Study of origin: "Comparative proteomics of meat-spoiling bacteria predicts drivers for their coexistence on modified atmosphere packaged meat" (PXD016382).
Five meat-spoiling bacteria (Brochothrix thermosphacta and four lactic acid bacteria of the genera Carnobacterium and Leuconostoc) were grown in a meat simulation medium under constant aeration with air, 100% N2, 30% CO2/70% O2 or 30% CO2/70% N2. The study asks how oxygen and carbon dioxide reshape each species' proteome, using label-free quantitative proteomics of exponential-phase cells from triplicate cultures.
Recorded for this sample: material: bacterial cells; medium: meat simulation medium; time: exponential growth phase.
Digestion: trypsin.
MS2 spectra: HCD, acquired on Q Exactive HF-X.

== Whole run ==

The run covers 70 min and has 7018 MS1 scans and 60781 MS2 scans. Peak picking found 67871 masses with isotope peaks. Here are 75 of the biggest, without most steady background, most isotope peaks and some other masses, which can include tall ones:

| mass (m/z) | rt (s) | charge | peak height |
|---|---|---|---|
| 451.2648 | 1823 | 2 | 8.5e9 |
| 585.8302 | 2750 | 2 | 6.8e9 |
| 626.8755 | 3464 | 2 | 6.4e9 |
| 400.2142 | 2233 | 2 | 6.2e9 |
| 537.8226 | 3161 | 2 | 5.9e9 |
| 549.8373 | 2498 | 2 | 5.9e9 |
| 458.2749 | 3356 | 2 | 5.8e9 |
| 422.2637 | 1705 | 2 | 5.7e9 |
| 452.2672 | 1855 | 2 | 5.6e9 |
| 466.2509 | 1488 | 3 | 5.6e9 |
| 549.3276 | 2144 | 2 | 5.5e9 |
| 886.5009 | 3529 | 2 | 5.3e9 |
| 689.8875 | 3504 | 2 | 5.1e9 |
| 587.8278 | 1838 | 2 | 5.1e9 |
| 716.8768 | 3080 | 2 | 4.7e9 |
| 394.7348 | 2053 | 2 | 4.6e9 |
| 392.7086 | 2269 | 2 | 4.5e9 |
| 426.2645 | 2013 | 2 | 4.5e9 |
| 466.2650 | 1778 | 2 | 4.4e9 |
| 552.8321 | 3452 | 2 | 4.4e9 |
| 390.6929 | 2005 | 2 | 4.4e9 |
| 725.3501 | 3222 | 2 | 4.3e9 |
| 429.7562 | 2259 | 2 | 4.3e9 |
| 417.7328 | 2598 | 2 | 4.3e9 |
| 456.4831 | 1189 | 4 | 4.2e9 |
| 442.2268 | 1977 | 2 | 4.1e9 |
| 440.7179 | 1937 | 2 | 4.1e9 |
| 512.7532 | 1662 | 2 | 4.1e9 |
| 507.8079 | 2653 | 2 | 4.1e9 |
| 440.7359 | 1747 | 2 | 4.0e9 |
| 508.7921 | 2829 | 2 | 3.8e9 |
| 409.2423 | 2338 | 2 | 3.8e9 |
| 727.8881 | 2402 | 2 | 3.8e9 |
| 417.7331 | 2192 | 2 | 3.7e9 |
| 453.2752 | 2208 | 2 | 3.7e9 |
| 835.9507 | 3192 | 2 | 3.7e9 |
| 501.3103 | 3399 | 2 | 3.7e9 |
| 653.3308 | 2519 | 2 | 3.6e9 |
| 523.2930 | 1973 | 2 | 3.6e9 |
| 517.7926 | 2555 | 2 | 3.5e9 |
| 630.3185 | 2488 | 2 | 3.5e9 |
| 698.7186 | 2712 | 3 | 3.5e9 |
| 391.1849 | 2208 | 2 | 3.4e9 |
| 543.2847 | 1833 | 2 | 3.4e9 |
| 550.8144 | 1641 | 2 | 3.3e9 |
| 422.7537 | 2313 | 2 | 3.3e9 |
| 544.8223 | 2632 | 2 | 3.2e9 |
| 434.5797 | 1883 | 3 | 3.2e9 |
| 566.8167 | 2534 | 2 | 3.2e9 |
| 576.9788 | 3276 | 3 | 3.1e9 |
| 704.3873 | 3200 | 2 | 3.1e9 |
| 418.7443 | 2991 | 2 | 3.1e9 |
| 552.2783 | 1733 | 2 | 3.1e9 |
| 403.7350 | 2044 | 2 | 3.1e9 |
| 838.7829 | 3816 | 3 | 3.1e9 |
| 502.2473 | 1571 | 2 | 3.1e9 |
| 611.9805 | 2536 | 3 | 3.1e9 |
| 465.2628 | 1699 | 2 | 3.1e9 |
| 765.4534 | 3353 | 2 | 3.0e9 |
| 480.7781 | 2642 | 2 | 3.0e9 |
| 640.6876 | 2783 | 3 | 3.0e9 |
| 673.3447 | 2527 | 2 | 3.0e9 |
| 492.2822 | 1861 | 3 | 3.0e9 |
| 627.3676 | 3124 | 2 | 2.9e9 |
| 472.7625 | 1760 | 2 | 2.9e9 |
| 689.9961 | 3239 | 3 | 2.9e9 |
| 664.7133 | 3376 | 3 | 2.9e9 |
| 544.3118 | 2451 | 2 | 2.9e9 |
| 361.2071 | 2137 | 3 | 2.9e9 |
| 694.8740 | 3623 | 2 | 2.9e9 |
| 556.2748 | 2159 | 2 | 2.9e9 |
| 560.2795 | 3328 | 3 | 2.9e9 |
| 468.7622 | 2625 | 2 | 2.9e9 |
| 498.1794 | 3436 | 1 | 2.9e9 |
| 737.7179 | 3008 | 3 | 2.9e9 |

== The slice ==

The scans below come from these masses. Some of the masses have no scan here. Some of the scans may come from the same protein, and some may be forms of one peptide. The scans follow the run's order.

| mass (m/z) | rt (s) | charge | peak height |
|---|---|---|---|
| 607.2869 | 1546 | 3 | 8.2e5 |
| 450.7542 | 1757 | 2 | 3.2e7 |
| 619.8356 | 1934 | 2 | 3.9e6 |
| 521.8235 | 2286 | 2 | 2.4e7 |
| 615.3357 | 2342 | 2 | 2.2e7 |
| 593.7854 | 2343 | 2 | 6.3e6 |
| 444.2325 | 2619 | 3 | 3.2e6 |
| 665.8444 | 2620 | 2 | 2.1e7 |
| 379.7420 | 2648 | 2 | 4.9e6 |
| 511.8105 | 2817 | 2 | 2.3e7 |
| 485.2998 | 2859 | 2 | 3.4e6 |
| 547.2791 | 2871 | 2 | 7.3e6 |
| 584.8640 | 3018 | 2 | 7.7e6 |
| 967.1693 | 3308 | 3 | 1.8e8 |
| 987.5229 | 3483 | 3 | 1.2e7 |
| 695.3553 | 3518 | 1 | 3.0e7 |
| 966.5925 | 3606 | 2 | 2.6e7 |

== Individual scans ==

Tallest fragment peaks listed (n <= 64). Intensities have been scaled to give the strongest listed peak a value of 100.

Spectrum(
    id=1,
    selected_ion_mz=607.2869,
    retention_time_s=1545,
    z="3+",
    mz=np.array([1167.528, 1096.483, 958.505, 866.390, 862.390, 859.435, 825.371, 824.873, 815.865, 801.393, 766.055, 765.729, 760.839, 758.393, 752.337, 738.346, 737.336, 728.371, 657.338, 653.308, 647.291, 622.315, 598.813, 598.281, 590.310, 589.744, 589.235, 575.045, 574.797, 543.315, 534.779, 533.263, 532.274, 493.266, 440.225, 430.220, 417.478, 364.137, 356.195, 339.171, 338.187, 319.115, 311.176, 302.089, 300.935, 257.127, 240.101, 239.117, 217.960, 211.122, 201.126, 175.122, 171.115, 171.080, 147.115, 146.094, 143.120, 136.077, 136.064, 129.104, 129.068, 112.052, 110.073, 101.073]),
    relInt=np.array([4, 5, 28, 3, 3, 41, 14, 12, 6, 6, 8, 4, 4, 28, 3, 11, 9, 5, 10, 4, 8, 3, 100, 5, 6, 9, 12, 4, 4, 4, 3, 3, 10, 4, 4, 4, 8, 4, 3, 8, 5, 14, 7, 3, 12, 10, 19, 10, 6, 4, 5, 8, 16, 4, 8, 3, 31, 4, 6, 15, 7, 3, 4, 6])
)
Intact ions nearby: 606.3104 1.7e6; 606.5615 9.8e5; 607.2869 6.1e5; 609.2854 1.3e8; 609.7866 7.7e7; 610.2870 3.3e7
What each peak is: 175.122 -> y1 +R; 338.187 -> y2 +Y; 532.274 -> y4 +GH; 647.291 -> y5 +D; 862.390 -> y7 +SQ; 1096.483 -> y9 +YA; 1167.528 -> y10 +A; 824.873 -> y15++; 171.115 -> b2 +AV; 815.865 -> y15-H2O++; 440.225 -> b5-H2O; 143.120 -> a2; 101.073 -> immonium Q; 110.073 -> immonium H; 136.077 -> immonium Y; 825.371 -> y15++ isotope
Assignment: AVEASGHAYASQDGHYR with an M+1 precursor
Confidence: high
Could also be: nothing close
Source protein: 3-hydroxy-3-methylglutaryl coenzyme A reductase (KII88_02735, A0AB35FXZ5) (or a close relative)

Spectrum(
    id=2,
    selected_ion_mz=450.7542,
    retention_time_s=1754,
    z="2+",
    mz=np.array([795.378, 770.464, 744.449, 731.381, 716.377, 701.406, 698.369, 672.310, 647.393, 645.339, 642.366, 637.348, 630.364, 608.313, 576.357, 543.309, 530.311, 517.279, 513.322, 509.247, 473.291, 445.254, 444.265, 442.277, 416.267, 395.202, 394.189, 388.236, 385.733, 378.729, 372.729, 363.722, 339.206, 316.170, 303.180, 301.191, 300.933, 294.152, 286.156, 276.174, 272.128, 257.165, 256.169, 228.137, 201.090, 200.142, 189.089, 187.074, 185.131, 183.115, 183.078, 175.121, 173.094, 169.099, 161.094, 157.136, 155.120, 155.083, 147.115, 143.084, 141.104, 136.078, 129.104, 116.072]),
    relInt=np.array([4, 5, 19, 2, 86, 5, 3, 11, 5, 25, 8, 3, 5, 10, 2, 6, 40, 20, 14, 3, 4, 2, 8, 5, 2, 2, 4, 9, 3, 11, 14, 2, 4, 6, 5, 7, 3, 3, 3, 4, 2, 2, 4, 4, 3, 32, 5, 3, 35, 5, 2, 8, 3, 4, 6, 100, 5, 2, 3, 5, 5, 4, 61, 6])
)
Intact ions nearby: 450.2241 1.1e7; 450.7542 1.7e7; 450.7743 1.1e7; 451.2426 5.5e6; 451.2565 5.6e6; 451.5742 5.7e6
What each peak is: 175.121 -> y1 +R; 303.180 -> y2 +Q; 416.267 -> y3 +I; 473.291 -> y4 +G; 530.311 -> y5 +G; 645.339 -> y6 +D; 716.377 -> y7 +A; 185.131 -> b2 +AI; 256.169 -> b3 +A; 286.156 -> y2-NH3; 698.369 -> y7-H2O; 157.136 -> a2; 187.074 -> int. AD; 228.137 -> int. GGI
Assignment: AIADGGIQR
Confidence: very high
Could also be: nothing close
Source protein: 3-hydroxy-3-methylglutaryl coenzyme A reductase (KII88_02735, A0AB35FXZ5)

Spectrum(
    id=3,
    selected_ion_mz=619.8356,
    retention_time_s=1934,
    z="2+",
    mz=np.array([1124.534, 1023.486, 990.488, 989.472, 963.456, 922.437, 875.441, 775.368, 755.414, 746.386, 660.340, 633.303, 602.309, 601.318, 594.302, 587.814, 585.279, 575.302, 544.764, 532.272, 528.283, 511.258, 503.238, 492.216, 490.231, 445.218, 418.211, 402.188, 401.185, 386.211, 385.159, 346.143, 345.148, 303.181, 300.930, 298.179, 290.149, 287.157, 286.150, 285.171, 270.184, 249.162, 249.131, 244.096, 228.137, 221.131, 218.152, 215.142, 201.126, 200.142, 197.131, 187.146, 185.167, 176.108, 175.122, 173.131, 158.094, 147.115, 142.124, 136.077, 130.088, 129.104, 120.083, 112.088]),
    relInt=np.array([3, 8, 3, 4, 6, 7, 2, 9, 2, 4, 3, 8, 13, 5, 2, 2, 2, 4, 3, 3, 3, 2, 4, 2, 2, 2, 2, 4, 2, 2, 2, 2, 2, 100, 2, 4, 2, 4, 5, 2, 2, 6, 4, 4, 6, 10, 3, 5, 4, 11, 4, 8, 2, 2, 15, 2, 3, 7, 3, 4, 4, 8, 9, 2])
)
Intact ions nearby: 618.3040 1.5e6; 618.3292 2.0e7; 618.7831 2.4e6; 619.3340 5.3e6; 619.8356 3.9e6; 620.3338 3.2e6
What each peak is: -
Assignment: no peptide assigned

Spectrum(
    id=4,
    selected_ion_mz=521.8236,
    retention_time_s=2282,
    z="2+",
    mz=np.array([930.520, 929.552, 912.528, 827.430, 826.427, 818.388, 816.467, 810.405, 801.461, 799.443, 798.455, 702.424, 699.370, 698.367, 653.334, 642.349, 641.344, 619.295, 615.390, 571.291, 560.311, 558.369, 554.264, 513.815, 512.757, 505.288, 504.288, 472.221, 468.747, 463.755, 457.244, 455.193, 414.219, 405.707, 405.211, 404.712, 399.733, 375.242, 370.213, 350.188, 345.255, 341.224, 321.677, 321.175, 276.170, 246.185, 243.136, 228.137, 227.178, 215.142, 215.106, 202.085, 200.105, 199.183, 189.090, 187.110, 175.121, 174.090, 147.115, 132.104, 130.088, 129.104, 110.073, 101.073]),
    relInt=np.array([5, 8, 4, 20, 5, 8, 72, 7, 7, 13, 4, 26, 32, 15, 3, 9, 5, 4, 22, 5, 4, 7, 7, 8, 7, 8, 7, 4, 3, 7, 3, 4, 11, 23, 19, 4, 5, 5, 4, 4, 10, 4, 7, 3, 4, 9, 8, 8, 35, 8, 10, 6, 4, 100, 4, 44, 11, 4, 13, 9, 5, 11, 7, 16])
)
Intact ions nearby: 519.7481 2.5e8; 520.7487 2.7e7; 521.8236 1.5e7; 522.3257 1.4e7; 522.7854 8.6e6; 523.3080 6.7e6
What each peak is: 147.115 -> y1 +K; 246.185 -> y2 +V; 345.255 -> y3 +V; 558.369 -> y6 +GGV; 615.390 -> y7 +G; 702.424 -> y8 +S; 816.467 -> y9 +N; 929.552 -> y10 +L; 227.178 -> b2 +LL; 341.224 -> b3 +N; 129.104 -> y1-H2O; 130.088 -> y1-NH3; 798.455 -> y9-H2O; 799.443 -> y9-NH3; 399.733 -> y9-H2O++; 912.528 -> y10-NH3; 199.183 -> a2; 174.090 -> int. NS-CO; 202.085 -> int. NS; 228.137 -> int. LN
Assignment: LLNSGGGVVVK
Confidence: very high
Could also be: nothing close
Source protein: 3-hydroxy-3-methylglutaryl coenzyme A reductase (KII88_02735, A0AB35FXZ5)

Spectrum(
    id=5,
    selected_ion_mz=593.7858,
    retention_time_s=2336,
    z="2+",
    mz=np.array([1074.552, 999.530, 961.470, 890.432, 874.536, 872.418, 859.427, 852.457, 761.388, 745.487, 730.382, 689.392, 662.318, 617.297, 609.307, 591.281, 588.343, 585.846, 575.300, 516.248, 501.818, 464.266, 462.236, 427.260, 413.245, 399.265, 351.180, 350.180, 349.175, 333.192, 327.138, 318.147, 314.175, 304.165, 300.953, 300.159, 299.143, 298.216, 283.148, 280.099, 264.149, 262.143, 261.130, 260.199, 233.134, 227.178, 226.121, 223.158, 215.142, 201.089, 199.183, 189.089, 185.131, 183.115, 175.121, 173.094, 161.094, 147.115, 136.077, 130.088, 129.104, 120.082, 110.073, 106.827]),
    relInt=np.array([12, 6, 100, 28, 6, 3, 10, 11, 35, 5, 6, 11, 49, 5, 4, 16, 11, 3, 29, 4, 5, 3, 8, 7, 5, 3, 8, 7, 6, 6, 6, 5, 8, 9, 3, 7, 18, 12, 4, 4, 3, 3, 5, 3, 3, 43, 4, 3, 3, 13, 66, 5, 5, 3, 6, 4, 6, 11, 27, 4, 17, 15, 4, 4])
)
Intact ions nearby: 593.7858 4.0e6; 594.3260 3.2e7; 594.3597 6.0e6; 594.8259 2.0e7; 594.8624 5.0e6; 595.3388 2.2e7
What each peak is: 175.121 -> y1 +R; 304.165 -> y2 +E; 516.248 -> y4 +PD; 617.297 -> y5 +T; 730.382 -> y6 +L; 859.427 -> y7 +E; 327.138 -> b2 +YY; 299.143 -> a2; 136.077 -> immonium Y
Assignment: YYELTPDER with an M+1 precursor
Confidence: high
Could also be: nothing close
Source protein: 3-hydroxy-3-methylglutaryl coenzyme A reductase (KII88_02735, A0AB35FXZ5)

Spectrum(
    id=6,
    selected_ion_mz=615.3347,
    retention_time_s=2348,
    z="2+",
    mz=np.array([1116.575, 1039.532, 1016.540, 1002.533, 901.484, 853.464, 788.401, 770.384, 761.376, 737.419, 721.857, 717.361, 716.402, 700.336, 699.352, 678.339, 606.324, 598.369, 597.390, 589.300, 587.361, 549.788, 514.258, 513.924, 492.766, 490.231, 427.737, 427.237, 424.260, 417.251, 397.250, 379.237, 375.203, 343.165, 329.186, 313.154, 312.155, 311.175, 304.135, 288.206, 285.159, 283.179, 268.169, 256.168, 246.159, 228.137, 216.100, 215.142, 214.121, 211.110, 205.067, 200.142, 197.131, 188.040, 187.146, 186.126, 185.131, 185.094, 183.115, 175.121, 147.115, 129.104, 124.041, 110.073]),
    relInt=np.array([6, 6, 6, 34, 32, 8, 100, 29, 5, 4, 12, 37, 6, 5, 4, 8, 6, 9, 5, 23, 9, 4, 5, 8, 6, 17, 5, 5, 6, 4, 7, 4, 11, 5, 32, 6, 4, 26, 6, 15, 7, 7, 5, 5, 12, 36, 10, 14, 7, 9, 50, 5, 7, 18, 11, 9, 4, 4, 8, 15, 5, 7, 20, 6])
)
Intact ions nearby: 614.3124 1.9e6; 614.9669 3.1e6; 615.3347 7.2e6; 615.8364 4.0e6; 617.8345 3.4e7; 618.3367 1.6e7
What each peak is: 175.121 -> y1 +R; 246.159 -> y2 +A; 375.203 -> y3 +E; 490.231 -> y4 +D; 589.300 -> y5 +V; 717.361 -> y6 +Q; 788.401 -> y7 +A; 901.484 -> y8 +L; 1002.533 -> y9 +T; 1116.575 -> y10 +N; 228.137 -> b2 +LN; 329.186 -> b3 +T; 699.352 -> y6-H2O; 700.336 -> y6-NH3; 770.384 -> y7-H2O; 492.766 -> y9-H2O++; 549.788 -> y10-H2O++; 211.110 -> b2-NH3; 311.175 -> b3-H2O; 424.260 -> b4-H2O; 200.142 -> a2; 606.324 -> parent-H2O++; 185.131 -> int. LA; 187.146 -> int. TL-CO; 197.131 -> int. TL-H2O; 215.142 -> int. TL; 216.100 -> int. NT; 343.165 -> int. QVD
Assignment: LNTLAQVDEAR
Confidence: very high
Could also be: nothing close
Source protein: 3-hydroxy-3-methylglutaryl coenzyme A reductase (KII88_02735, A0AB35FXZ5)
Another precursor seems to contribute: GM[+15.9949]VPSGASTGEHEAVELR [z=3] - 205.067 -> b2; 288.206 -> y2; 304.135 -> b3; 417.251 -> y3; 587.361 -> y5; 716.402 -> y6; 853.464 -> y7; 1039.532 -> y9

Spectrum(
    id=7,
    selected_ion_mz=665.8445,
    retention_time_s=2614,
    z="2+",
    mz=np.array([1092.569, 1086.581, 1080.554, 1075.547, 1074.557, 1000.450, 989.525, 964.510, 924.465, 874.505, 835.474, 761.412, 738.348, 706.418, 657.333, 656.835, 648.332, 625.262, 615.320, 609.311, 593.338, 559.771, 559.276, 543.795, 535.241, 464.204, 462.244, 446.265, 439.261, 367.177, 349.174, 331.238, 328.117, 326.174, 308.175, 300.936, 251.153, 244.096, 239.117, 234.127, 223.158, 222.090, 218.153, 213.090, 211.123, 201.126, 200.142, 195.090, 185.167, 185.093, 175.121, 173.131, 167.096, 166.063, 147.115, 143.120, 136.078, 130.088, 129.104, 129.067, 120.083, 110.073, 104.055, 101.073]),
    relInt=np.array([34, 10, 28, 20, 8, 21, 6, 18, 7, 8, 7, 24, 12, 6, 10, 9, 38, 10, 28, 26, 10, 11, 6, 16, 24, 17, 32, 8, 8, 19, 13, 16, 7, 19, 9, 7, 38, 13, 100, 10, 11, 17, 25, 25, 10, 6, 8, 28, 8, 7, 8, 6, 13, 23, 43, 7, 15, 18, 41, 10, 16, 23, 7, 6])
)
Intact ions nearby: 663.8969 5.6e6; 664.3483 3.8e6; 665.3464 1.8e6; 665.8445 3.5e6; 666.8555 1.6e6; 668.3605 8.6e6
What each peak is: 147.115 -> y1 +K; 218.153 -> y2 +A; 331.238 -> y3 +I; 446.265 -> y4 +D; 593.338 -> y5 +F; 706.418 -> y6 +I; 835.474 -> y7 +E; 964.510 -> y8 +E; 1092.569 -> y9 +Q; 615.320 -> y10++ +H; 239.117 -> b2 +TH; 367.177 -> b3 +Q; 625.262 -> b5 +EE; 738.348 -> b6 +I; 1000.450 -> b8 +FD; 129.104 -> y1-H2O; 130.088 -> y1-NH3; 200.142 -> y2-H2O; 201.126 -> y2-NH3; 1074.557 -> y9-H2O; 1075.547 -> y9-NH3; 211.123 -> a2; 656.835 -> parent-H2O++; 657.333 -> parent-NH3++; 101.073 -> immonium Q; 110.073 -> immonium H; 120.083 -> immonium F
Assignment: THQEEIFDIAK
Confidence: very high
Could also be: nothing close
Source protein: 3-hydroxy-3-methylglutaryl coenzyme A reductase (KII88_02735, A0AB35FXZ5)

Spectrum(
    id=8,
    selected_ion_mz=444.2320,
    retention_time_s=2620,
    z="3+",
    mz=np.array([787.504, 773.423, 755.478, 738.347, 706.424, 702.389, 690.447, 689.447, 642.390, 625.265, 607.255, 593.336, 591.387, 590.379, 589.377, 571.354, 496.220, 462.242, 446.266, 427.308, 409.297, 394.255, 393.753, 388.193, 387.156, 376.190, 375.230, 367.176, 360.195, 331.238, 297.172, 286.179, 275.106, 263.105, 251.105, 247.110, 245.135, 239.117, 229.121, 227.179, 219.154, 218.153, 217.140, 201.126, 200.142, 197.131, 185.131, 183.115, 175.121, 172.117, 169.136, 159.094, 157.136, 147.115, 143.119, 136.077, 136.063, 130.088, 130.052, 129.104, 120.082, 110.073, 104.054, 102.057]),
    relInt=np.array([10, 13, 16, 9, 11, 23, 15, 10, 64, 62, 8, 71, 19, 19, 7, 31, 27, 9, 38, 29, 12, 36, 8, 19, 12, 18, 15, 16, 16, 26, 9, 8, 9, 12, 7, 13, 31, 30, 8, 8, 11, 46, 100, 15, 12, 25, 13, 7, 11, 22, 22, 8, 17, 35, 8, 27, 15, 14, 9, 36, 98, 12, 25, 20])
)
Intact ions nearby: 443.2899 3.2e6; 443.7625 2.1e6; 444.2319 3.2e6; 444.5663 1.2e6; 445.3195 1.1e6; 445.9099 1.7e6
Same neutral mass as scan 7, at another charge and at about the same time. Recurring here: that scan's b5, b6, y1, y2, y3, y4, y5 and y6.
What each peak is: 147.115 -> y1 +K; 218.153 -> y2 +A; 331.238 -> y3 +I; 446.266 -> y4 +D; 593.336 -> y5 +F; 297.172 -> y5++; 706.424 -> y6 +I; 239.117 -> b2 +TH; 367.176 -> b3 +Q; 496.220 -> b4 +E; 625.265 -> b5 +E; 738.347 -> b6 +I; 129.104 -> y1-H2O; 130.088 -> y1-NH3; 200.142 -> y2-H2O; 201.126 -> y2-NH3; 607.255 -> b5-H2O; 376.190 -> int. IFD; 387.156 -> int. QEE; 102.057 -> immonium E; 110.073 -> immonium H; 120.082 -> immonium F
Assignment: THQEEIFDIAK
Confidence: very high
Could also be: nothing close
Source protein: 3-hydroxy-3-methylglutaryl coenzyme A reductase (KII88_02735, A0AB35FXZ5)

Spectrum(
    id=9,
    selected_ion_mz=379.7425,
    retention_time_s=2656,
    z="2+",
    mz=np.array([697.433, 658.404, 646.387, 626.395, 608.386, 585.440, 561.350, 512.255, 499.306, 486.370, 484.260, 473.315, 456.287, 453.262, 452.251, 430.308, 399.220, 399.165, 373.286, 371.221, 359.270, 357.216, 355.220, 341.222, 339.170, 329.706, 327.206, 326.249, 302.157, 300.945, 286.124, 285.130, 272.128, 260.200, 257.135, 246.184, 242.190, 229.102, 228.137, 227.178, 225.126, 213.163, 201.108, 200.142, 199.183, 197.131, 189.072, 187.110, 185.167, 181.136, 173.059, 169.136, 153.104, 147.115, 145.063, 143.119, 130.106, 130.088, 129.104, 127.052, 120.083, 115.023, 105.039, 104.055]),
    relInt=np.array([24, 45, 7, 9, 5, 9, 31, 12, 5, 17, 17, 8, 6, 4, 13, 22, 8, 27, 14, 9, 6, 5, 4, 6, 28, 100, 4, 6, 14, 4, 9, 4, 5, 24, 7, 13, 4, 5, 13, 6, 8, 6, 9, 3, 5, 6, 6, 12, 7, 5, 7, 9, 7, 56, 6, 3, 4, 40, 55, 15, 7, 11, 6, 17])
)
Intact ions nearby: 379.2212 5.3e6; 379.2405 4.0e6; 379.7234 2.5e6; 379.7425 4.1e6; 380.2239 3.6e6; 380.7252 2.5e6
What each peak is: 147.115 -> y1 +K; 260.200 -> y2 +L; 373.286 -> y3 +L; 430.308 -> y4 +G; 561.350 -> y5 +M; 658.404 -> y6 +P; 329.706 -> y6++; 197.131 -> b2 +VP; 129.104 -> y1-H2O; 130.088 -> y1-NH3; 242.190 -> y2-H2O; 169.136 -> a2; 189.072 -> int. MG; 199.183 -> int. LL-CO; 201.108 -> int. PM-CO; 227.178 -> int. LL; 229.102 -> int. PM; 286.124 -> int. PMG; 302.157 -> int. MGL; 104.055 -> immonium M; 130.106 -> y1-H2O isotope
Assignment: VPMGLLK with an M+1 precursor
Confidence: very high
Could also be: nothing close
Source protein: 3-hydroxy-3-methylglutaryl coenzyme A reductase (KII88_02735, A0AB35FXZ5)

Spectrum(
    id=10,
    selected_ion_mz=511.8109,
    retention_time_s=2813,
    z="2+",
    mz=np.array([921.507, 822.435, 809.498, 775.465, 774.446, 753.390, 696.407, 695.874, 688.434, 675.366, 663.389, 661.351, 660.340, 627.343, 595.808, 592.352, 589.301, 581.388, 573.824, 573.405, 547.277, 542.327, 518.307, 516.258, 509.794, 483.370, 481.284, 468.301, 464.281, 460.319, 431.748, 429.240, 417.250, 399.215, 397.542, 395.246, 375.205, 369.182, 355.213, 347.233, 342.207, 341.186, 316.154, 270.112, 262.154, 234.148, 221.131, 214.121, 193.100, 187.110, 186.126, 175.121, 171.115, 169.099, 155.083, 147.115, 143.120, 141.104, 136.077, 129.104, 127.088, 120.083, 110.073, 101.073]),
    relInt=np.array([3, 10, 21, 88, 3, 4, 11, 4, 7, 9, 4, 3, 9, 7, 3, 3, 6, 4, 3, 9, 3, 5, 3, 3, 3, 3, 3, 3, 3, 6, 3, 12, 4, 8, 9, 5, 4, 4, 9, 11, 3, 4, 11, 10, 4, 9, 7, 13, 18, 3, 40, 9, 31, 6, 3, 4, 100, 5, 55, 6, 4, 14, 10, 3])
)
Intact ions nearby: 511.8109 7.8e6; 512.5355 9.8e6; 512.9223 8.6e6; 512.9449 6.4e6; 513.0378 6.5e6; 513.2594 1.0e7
What each peak is: 147.115 -> y1 +K; 355.213 -> y3 +HA; 468.301 -> y4 +I; 581.388 -> y5 +I; 696.407 -> y6 +D; 809.498 -> y7 +L; 214.121 -> b2 +NV; 129.104 -> y1-H2O; 186.126 -> a2; 110.073 -> immonium H
Assignment: NVLDIIHAK
Confidence: very high
Could also be: nothing close
Source protein: 3-hydroxy-3-methylglutaryl coenzyme A reductase (KII88_02735, A0AB35FXZ5)
Another precursor seems to contribute: KPDLSAHLVGQQIAGDLER [z=4] - 175.121 -> y1; 341.186 -> b3; 417.250 -> y3; 589.301 -> y5; 660.340 -> y6

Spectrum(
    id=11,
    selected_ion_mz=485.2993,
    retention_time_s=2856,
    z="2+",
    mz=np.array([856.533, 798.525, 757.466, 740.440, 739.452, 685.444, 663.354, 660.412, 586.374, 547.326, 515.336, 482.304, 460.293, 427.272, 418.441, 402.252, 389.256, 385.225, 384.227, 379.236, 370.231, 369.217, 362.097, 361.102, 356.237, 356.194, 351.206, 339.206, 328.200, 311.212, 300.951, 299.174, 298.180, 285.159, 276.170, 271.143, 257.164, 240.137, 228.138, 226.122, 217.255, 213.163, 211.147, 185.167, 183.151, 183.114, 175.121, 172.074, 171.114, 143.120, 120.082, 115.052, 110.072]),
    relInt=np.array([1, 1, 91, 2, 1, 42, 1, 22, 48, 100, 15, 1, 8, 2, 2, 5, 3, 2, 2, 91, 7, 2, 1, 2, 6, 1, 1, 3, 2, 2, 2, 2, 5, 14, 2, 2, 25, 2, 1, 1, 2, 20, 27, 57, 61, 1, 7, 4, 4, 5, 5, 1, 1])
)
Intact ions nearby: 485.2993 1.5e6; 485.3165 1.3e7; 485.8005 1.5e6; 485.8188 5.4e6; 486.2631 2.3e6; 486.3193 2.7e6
What each peak is: 175.121 -> y1 +R; 402.252 -> y3 +NI; 515.336 -> y4 +I; 586.374 -> y5 +A; 685.444 -> y6 +V; 798.525 -> y7 +L; 115.052 -> b2 +GG; 172.074 -> b3 +G; 285.159 -> b4 +L; 384.227 -> b5 +V; 385.225 -> y3-NH3; 257.164 -> a4; 356.237 -> a5
Assignment: GGGLVAINIR
Confidence: high
Could also be: nothing close
Source protein: 3-hydroxy-3-methylglutaryl coenzyme A reductase (KII88_02735, A0AB35FXZ5)

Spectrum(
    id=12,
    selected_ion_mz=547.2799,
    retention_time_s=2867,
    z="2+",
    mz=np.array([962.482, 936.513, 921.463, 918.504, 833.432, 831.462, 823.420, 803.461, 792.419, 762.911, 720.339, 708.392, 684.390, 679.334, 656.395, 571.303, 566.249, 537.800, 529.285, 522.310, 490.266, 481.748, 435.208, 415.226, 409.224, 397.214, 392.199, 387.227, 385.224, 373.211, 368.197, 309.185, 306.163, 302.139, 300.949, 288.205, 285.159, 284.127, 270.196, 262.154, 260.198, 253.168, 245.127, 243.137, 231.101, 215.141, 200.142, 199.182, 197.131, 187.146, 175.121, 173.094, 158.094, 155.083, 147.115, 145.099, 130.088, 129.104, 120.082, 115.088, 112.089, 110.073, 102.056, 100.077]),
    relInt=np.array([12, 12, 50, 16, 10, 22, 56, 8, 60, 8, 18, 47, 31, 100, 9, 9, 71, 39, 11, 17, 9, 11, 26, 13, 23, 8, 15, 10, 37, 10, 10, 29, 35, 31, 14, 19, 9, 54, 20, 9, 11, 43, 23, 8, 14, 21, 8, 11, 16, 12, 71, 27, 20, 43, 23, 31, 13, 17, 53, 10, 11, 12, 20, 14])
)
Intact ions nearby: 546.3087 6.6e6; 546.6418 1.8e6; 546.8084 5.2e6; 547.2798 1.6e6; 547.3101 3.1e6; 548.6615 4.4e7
What each peak is: 175.121 -> y1 +R; 306.163 -> y2 +M; 435.208 -> y3 +E; 566.249 -> y4 +M; 679.334 -> y5 +L; 792.419 -> y6 +I; 921.463 -> y7 +E; 173.094 -> b2 +AT; 302.139 -> b3 +E; 415.226 -> b4 +I; 158.094 -> y1-NH3; 155.083 -> b2-H2O; 284.127 -> b3-H2O; 397.214 -> b4-H2O; 145.099 -> a2; 387.227 -> a4; 215.141 -> int. EI-CO; 231.101 -> int. TE; 243.137 -> int. EI; 102.056 -> immonium E; 112.089 -> immonium R-NH3
Assignment: ATEILMEMR
Confidence: very high
Could also be: nothing close
Source protein: 3-hydroxy-3-methylglutaryl coenzyme A reductase (KII88_02735, A0AB35FXZ5)

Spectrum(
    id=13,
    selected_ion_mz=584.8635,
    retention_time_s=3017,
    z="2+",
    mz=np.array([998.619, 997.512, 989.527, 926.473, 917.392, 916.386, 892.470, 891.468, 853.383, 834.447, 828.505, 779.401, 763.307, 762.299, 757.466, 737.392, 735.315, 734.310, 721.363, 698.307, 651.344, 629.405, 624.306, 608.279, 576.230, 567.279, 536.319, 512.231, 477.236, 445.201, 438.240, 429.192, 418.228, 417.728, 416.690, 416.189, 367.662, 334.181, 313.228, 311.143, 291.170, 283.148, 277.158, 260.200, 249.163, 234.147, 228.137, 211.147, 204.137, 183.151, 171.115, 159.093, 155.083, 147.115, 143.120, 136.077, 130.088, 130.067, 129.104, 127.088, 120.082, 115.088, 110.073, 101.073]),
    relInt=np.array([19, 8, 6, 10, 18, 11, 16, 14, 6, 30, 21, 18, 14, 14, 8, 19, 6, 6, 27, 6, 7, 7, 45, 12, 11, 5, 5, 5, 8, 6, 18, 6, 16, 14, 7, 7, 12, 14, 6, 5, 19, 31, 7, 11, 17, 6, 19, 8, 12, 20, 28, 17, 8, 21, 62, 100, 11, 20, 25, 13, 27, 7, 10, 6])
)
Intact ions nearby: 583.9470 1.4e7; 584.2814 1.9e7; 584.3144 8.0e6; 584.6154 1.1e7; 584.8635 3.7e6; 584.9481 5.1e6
What each peak is: 147.115 -> y1 +K; 260.200 -> y2 +L; 629.405 -> y6; 757.466 -> y7 +Q; 828.505 -> y8 +A; 998.619 -> y10 +GL; 171.115 -> b2 +AV; 228.137 -> b3 +G; 129.104 -> y1-H2O; 130.088 -> y1-NH3; 313.228 -> y3-H2O; 143.120 -> a2; 101.073 -> immonium Q
Assignment: AVGLAQNLAALK
Confidence: very high
Could also be: nothing close
Source protein: 3-hydroxy-3-methylglutaryl coenzyme A reductase (KII88_02735, A0AB35FXZ5)

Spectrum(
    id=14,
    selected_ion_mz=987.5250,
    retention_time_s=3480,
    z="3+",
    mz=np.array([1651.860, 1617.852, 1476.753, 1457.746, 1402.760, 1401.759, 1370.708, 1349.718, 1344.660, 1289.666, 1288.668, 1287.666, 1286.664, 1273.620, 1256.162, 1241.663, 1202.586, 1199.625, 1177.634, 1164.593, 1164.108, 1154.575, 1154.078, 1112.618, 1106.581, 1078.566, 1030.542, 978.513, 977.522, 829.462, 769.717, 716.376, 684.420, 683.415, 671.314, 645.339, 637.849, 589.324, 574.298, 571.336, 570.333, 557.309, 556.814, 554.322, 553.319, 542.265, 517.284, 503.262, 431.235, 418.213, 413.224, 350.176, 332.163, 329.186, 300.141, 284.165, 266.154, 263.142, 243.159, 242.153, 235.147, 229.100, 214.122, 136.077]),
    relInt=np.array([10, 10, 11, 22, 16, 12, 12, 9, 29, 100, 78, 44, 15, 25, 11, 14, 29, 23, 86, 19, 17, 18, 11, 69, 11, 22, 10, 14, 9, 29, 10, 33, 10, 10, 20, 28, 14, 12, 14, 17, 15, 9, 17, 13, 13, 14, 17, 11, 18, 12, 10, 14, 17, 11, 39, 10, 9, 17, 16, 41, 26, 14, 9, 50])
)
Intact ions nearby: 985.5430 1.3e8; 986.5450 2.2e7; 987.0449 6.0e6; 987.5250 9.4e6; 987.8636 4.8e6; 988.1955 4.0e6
What each peak is: 503.262 -> y5; 574.298 -> y6 +A; 645.339 -> y7 +A; 716.376 -> y8 +A; 829.462 -> y9 +I; 1112.618 -> y12 +PSV; 556.814 -> y12++; 1241.663 -> y13 +E; 1370.708 -> y14 +E; 1078.566 -> b10; 1177.634 -> b11 +V; 589.324 -> b11++; 637.849 -> b12++ +P; 350.176 -> y8-NH3++; 214.122 -> int. AAA; 266.154 -> int. PSV-H2O; 284.165 -> int. PSV; 300.141 -> int. PMA; 413.224 -> int. PMAI; 671.314 -> int. PMAIEE
Assignment: DIIIDAHSVNVPMAIEEPSVIAAANNGAK with an M+1 precursor
Confidence: high
Could also be: nothing close
Source protein: 3-hydroxy-3-methylglutaryl coenzyme A reductase (KII88_02735, A0AB35FXZ5)

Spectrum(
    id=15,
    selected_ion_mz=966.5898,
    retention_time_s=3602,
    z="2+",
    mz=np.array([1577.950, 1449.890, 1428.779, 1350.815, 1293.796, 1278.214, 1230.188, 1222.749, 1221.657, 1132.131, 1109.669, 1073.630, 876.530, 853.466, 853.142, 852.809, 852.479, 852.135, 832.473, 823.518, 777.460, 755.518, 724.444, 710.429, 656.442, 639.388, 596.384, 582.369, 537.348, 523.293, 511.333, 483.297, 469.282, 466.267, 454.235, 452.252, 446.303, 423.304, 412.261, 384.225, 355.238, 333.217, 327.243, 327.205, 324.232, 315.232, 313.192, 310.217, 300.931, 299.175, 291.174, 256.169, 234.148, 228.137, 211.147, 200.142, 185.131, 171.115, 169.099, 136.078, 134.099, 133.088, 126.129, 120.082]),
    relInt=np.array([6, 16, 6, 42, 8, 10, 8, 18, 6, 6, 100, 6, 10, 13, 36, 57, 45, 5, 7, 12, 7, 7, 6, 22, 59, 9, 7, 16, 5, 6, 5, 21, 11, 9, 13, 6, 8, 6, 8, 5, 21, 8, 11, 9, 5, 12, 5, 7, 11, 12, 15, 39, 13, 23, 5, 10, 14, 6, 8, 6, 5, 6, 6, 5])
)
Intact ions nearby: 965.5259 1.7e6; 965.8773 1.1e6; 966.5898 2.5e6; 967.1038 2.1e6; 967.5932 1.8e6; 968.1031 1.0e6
What each peak is: 234.148 -> y2 +SK; 333.217 -> y3 +V; 446.303 -> y4 +L; 656.442 -> y6 +PI; 755.518 -> y7 +V; 1109.669 -> y10 +PQE; 1222.749 -> y11 +L; 1293.796 -> y12 +A; 1350.815 -> y13 +G; 1449.890 -> y14 +V; 1577.950 -> y15 +Q; 185.131 -> b2 +AL; 256.169 -> b3 +A; 355.238 -> b4 +V; 483.297 -> b5 +Q; 582.369 -> b6 +V; 639.388 -> b7 +G; 710.429 -> b8 +A; 823.518 -> b9 +L; 466.267 -> b5-NH3; 327.243 -> a4; 171.115 -> int. AV; 200.142 -> int. VQ-CO; 211.147 -> int. LP; 228.137 -> int. VQ; 299.175 -> int. AVQ; 310.217 -> int. VPI; 324.232 -> int. PIL; 327.205 -> int. VQV; 412.261 -> int. LAVQ; 423.304 -> int. VPIL; 454.235 -> int. PQEV
Assignment: ALAVQVGALPQEVPILVSK
Confidence: very high
Could also be: nothing close
Source protein: a variant or close relative of 3-hydroxy-3-methylglutaryl coenzyme A reductase (KII88_02735, A0AB35FXZ5)

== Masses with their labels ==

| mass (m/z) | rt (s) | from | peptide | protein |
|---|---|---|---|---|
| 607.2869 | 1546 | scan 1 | AVEASGHAYASQDGHYR with an M+1 precursor | 3-hydroxy-3-methylglutaryl coenzyme A reductase (A0AB35FXZ5) (or a close relative) |
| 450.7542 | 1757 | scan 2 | AIADGGIQR | 3-hydroxy-3-methylglutaryl coenzyme A reductase (A0AB35FXZ5) |
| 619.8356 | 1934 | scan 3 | not assigned | - |
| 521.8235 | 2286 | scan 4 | LLNSGGGVVVK | 3-hydroxy-3-methylglutaryl coenzyme A reductase (A0AB35FXZ5) |
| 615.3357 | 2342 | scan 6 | LNTLAQVDEAR | 3-hydroxy-3-methylglutaryl coenzyme A reductase (A0AB35FXZ5) |
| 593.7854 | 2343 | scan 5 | YYELTPDER with an M+1 precursor | 3-hydroxy-3-methylglutaryl coenzyme A reductase (A0AB35FXZ5) |
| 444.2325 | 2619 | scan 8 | THQEEIFDIAK | 3-hydroxy-3-methylglutaryl coenzyme A reductase (A0AB35FXZ5) |
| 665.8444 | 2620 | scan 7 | THQEEIFDIAK | 3-hydroxy-3-methylglutaryl coenzyme A reductase (A0AB35FXZ5) |
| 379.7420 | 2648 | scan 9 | VPMGLLK with an M+1 precursor | 3-hydroxy-3-methylglutaryl coenzyme A reductase (A0AB35FXZ5) |
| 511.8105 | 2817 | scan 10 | NVLDIIHAK | 3-hydroxy-3-methylglutaryl coenzyme A reductase (A0AB35FXZ5) |
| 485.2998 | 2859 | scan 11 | GGGLVAINIR | 3-hydroxy-3-methylglutaryl coenzyme A reductase (A0AB35FXZ5) |
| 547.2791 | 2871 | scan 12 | ATEILMEMR | 3-hydroxy-3-methylglutaryl coenzyme A reductase (A0AB35FXZ5) |
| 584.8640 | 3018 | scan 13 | AVGLAQNLAALK | 3-hydroxy-3-methylglutaryl coenzyme A reductase (A0AB35FXZ5) |
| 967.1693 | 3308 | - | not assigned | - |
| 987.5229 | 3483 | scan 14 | DIIIDAHSVNVPMAIEEPSVIAAANNGAK with an M+1 precursor | 3-hydroxy-3-methylglutaryl coenzyme A reductase (A0AB35FXZ5) |
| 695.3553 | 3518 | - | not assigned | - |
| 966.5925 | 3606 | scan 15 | ALAVQVGALPQEVPILVSK | a variant or close relative of 3-hydroxy-3-methylglutaryl coenzyme A reductase (A0AB35FXZ5) |

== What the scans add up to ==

- Scans 1, 2, 4, 5, 6, 7, 8, 9, 10, 11, 12, 13, 14 and 15: 13 peptides of 3-hydroxy-3-methylglutaryl coenzyme A reductase (KII88_02735, A0AB35FXZ5) or of its close relatives.